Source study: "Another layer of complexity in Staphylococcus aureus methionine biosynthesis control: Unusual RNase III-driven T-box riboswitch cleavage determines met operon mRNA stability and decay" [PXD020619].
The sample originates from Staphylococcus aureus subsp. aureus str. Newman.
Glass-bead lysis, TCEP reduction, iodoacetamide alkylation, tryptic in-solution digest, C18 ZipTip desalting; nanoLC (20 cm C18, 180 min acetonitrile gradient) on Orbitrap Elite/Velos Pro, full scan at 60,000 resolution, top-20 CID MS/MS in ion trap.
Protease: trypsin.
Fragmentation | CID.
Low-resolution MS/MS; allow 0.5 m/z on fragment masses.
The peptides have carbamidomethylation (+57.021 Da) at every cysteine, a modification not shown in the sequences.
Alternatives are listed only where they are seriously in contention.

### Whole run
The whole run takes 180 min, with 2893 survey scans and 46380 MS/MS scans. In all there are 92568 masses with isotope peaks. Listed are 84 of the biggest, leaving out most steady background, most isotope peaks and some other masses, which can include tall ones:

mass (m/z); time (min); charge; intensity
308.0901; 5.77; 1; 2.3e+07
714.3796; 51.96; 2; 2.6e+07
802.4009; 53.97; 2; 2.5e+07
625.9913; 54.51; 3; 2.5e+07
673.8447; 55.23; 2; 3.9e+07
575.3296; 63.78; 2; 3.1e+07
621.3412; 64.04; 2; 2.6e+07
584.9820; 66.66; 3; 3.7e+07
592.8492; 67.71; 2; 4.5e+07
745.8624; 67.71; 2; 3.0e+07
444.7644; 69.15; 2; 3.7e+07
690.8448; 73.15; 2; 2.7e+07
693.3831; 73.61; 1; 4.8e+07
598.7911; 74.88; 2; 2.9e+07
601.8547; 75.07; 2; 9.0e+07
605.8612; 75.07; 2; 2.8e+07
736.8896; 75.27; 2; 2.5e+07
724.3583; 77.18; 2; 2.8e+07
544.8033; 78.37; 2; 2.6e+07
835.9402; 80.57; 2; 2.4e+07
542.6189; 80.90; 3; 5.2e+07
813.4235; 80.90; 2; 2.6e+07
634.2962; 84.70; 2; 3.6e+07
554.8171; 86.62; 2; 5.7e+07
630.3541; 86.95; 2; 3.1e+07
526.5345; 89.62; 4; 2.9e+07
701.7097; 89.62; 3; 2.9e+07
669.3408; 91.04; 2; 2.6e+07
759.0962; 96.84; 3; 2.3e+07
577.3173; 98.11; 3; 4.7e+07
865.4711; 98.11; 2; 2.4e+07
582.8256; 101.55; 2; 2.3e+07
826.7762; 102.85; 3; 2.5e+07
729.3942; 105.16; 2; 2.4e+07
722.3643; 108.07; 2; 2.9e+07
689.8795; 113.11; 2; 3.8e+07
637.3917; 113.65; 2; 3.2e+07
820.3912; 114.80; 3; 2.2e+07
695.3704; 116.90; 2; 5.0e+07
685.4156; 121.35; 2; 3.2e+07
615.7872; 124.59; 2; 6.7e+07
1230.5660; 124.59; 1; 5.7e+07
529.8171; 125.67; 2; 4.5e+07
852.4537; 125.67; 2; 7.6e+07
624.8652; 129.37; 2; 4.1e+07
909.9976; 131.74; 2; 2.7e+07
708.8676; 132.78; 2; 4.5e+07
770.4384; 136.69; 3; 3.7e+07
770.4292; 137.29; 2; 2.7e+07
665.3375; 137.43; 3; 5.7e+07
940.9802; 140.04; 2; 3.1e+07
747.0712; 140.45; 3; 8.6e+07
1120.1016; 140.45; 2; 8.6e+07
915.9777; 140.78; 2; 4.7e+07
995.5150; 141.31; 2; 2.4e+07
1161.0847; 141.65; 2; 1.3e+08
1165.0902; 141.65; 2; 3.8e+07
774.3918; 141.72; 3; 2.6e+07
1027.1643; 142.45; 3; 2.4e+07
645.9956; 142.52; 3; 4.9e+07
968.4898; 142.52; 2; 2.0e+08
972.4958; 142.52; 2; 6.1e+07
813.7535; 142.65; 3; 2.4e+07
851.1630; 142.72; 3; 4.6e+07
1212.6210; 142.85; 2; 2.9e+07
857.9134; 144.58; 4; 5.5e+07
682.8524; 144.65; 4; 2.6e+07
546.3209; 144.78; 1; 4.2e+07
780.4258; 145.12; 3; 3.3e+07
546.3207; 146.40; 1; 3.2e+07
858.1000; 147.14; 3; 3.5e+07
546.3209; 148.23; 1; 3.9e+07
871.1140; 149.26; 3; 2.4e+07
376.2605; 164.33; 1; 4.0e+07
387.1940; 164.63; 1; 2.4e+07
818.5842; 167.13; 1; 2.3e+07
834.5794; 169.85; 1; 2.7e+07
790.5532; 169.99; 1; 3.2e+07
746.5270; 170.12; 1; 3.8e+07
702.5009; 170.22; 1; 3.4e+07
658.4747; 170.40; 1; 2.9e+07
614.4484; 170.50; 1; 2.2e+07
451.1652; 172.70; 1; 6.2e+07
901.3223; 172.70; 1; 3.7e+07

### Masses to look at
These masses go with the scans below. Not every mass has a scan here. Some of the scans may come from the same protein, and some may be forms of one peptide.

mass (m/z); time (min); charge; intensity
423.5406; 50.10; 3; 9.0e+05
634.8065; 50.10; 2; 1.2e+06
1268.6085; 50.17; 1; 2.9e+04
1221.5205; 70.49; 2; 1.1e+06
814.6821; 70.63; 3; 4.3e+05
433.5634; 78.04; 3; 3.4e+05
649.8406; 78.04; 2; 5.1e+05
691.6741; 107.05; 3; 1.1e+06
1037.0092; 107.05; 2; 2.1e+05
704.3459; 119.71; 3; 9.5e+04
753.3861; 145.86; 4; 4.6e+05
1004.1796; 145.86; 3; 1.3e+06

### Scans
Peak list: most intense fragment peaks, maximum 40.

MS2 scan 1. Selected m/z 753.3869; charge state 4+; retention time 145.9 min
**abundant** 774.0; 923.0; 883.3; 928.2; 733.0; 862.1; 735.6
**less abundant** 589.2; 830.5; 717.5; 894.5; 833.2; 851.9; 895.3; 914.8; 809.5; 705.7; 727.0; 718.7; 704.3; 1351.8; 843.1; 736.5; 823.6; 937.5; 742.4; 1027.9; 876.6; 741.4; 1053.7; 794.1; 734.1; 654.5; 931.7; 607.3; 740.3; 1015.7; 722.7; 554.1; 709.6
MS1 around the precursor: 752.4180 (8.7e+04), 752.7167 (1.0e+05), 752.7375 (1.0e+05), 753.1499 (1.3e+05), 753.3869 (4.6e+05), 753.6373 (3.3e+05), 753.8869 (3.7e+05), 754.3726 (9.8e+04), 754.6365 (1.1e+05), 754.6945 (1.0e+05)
Putative IDs:
1) LDVVSYNDFLGQIIDQYTSVAVTGAHGK	probable, 90%
From: UDP-N-acetylmuramate--L-alanine ligase (murC, A6QHS3)
Explained peaks: y15 2+ = 774.0; y18 2+ = 923.0; y26 3+ = 928.2; b13 2+ = 733.0; y24 3+ = 862.1; y16 2+ = 830.5; y14 2+ = 717.5; y17 2+ = 894.5; y23 3+ = 833.2; b12 = 1351.8; y8 = 740.3; y16 3+ = 554.1

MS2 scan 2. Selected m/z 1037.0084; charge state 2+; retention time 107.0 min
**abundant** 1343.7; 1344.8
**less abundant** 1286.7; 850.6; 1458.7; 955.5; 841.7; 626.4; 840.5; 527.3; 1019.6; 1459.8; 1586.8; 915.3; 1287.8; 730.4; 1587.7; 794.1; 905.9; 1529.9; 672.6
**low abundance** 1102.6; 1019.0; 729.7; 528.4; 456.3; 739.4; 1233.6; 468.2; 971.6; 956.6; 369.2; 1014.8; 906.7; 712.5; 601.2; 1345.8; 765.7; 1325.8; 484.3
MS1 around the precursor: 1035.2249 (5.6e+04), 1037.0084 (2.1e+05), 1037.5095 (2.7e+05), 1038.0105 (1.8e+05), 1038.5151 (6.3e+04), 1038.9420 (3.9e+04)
Putative IDs:
1) MLELGADGPSFDTIVASGHR	confident, 99%
From: Proline dipeptidase (NWMN_1434, A0A0H3KCW8)
Explained peaks: y13 = 1343.7; y13 isotope = 1344.8; y12 = 1286.7; y17 2+ = 850.6; y14 = 1458.7; y9 = 955.5; y17-H2O 2+ = 841.7; y6 = 626.4; y8 = 840.5; y5 = 527.3; y14 isotope = 1459.8; y16 = 1586.8; y18 2+ = 915.3; y12 isotope = 1287.8; b7 = 730.4; y16 isotope = 1587.7; y16 2+ = 794.1; y18-H2O 2+ = 905.9; y15 = 1529.9; y13 2+ = 672.6; y10 = 1102.6; y14 2+ = 729.7; y5 isotope = 528.4; y4 = 456.3; y7 = 739.4; b12 = 1233.6; y9 isotope = 956.6; y3 = 369.2; b7-H2O = 712.5; y13-H2O = 1325.8

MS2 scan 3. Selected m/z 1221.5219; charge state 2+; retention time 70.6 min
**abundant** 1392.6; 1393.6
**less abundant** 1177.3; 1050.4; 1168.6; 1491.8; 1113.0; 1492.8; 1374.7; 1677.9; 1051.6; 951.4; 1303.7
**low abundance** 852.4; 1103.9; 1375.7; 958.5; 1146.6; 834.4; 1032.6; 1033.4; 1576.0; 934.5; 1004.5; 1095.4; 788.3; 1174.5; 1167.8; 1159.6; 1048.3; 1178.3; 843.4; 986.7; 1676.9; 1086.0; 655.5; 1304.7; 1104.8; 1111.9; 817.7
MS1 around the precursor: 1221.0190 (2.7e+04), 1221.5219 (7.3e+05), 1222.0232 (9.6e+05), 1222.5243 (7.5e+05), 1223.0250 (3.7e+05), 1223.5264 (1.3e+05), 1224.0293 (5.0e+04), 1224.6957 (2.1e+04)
Putative IDs:
1) VYDETDEVVPDKNATSEDSEEA	probable, 90%
From: Putative septation protein SpoVG (spoVG, A6QEF1)
Explained peaks: y13 = 1392.6; y13 isotope = 1393.6; b21 2+ = 1177.3; b9 = 1050.4; y14 = 1491.8; y14 isotope = 1492.8; y13-H2O = 1374.7; b9 isotope = 1051.6; b8 = 951.4; b7 = 852.4; y13-H2O isotope = 1375.7; b7-H2O = 834.4; b9-H2O = 1032.6; b14 = 1576.0; b8-NH3 = 934.5; b18 2+ = 1004.5; b15 = 1676.9

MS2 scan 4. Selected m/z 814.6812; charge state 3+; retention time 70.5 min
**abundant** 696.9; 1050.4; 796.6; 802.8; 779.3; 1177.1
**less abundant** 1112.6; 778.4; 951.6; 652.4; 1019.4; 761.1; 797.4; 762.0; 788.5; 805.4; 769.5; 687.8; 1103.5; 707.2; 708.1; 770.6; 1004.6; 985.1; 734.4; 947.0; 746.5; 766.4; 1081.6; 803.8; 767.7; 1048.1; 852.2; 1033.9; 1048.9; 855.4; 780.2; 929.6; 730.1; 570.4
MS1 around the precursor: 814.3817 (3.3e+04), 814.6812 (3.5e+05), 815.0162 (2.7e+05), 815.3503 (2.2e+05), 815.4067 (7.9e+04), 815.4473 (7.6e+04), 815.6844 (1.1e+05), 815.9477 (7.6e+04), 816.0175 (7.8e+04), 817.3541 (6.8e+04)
The same neutral mass as scan 3, at another charge and at about the same time. Recurring here: that scan's b7, b8, b9, b18 2+ and b21 2+.
Putative IDs:
1) VYDETDEVVPDKNATSEDSEEA	probable, 90%
From: Putative septation protein SpoVG (spoVG, A6QEF1)
Explained peaks: y13 2+ = 696.9; b9 = 1050.4; b21 2+ = 1177.1; b20 2+ = 1112.6; b8 = 951.6; b14 2+ = 788.5; b20-H2O 2+ = 1103.5; b18 2+ = 1004.6; b17 2+ = 947.0; y14 2+ = 746.5; y7 = 766.4; b19 2+ = 1048.1; b7 = 852.2

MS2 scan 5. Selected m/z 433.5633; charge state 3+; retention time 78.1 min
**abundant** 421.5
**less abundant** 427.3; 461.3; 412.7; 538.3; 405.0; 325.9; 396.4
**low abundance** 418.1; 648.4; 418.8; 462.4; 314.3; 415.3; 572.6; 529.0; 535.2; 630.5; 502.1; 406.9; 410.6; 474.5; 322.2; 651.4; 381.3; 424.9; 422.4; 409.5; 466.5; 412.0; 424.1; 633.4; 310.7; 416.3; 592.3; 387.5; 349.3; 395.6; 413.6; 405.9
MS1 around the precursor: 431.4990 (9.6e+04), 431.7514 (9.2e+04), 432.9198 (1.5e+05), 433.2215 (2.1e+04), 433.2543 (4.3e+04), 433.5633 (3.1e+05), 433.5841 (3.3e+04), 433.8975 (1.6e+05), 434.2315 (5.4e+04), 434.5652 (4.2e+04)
Putative IDs:
1) DKQYLITDFR	confident, 98%
From: Proline dipeptidase (NWMN_1434, A0A0H3KCW8)
Explained peaks: y4 = 538.3; b5 = 648.4; b4 = 535.2; y2 = 322.2; y5 = 651.4

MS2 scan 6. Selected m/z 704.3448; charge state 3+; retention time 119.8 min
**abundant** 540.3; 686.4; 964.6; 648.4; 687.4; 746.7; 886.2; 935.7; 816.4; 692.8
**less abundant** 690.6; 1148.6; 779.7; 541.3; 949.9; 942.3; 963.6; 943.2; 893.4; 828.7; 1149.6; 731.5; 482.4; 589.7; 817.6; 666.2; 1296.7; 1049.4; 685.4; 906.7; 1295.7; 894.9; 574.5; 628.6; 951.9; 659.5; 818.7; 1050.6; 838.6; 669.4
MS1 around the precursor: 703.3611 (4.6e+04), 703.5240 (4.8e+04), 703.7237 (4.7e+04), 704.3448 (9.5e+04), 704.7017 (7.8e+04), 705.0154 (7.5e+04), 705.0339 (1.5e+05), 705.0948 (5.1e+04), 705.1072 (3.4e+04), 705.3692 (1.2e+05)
Putative IDs:
1) DLADEYKDVVFIYPMHR	probable, 90%
From: UDP-N-acetylglucosamine 2-epimerase (non-hydrolyzing) (capP, A0A0H3KDG3)
Explained peaks: y4 = 540.3; b11 2+ = 648.4; y6 = 816.4; b10 = 1148.6; y4 isotope = 541.3; y15 2+ = 942.3; y7 = 963.6; b10 isotope = 1149.6; y7 2+ = 482.4; y16 3+ = 666.2; b9 = 1049.4; y5-H2O = 685.4; y14 2+ = 906.7; b11 = 1295.7; y15 3+ = 628.6; b9 isotope = 1050.6

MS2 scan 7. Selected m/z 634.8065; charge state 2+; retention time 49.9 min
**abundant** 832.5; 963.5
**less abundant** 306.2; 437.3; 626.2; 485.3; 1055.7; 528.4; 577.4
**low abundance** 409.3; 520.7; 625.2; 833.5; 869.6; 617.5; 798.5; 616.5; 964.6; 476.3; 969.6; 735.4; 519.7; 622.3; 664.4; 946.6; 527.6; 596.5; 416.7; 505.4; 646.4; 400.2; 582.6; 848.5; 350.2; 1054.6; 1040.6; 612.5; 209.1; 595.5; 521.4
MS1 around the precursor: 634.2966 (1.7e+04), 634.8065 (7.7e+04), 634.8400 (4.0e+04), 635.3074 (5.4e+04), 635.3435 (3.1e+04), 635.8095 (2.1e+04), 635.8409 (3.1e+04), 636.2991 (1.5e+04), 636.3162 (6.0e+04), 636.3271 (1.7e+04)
Putative IDs:
1) DIAHPINSDMR	confident, 99%
From: Putative septation protein SpoVG (spoVG, A6QEF1)
Explained peaks: y7 = 832.5; b9 = 963.5; y2 = 306.2; b4 = 437.3; precursor-H2O 2+ = 626.2; y8 2+ = 485.3; y10 2+ = 577.4; a4 = 409.3; y9 2+ = 520.7; y7 isotope = 833.5; b9 isotope = 964.6; y8-H2O 2+ = 476.3; y8 = 969.6; y6 = 735.4; y5 = 622.3; b9-NH3 = 946.6; y7 2+ = 416.7; b8 = 848.5; y9 = 1040.6

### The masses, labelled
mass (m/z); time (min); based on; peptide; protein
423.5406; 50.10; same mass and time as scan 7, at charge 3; DIAHPINSDMR; spoVG
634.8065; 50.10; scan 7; DIAHPINSDMR; spoVG
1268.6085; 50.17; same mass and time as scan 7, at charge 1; DIAHPINSDMR; spoVG
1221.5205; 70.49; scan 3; VYDETDEVVPDKNATSEDSEEA; spoVG
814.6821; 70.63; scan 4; VYDETDEVVPDKNATSEDSEEA; spoVG
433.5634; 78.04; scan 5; DKQYLITDFR; Proline dipeptidase (A0A0H3KCW8)
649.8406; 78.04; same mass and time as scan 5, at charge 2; DKQYLITDFR; Proline dipeptidase (A0A0H3KCW8)
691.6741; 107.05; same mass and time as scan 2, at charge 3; MLELGADGPSFDTIVASGHR; Proline dipeptidase (A0A0H3KCW8)
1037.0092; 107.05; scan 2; MLELGADGPSFDTIVASGHR; Proline dipeptidase (A0A0H3KCW8)
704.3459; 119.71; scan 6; DLADEYKDVVFIYPMHR; capP
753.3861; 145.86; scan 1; LDVVSYNDFLGQIIDQYTSVAVTGAHGK; murC
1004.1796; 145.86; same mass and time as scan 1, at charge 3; LDVVSYNDFLGQIIDQYTSVAVTGAHGK; murC

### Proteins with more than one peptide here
- Scans 2 and 5: 2 peptides of Proline dipeptidase (NWMN_1434, A0A0H3KCW8). These scans cover residues 45-54 and 170-189 of its 353 residues.
- Scans 3, 4 and 7: 2 peptides of Putative septation protein SpoVG (spoVG, A6QEF1). These scans cover residues 59-69 and 79-100 of its 100 residues.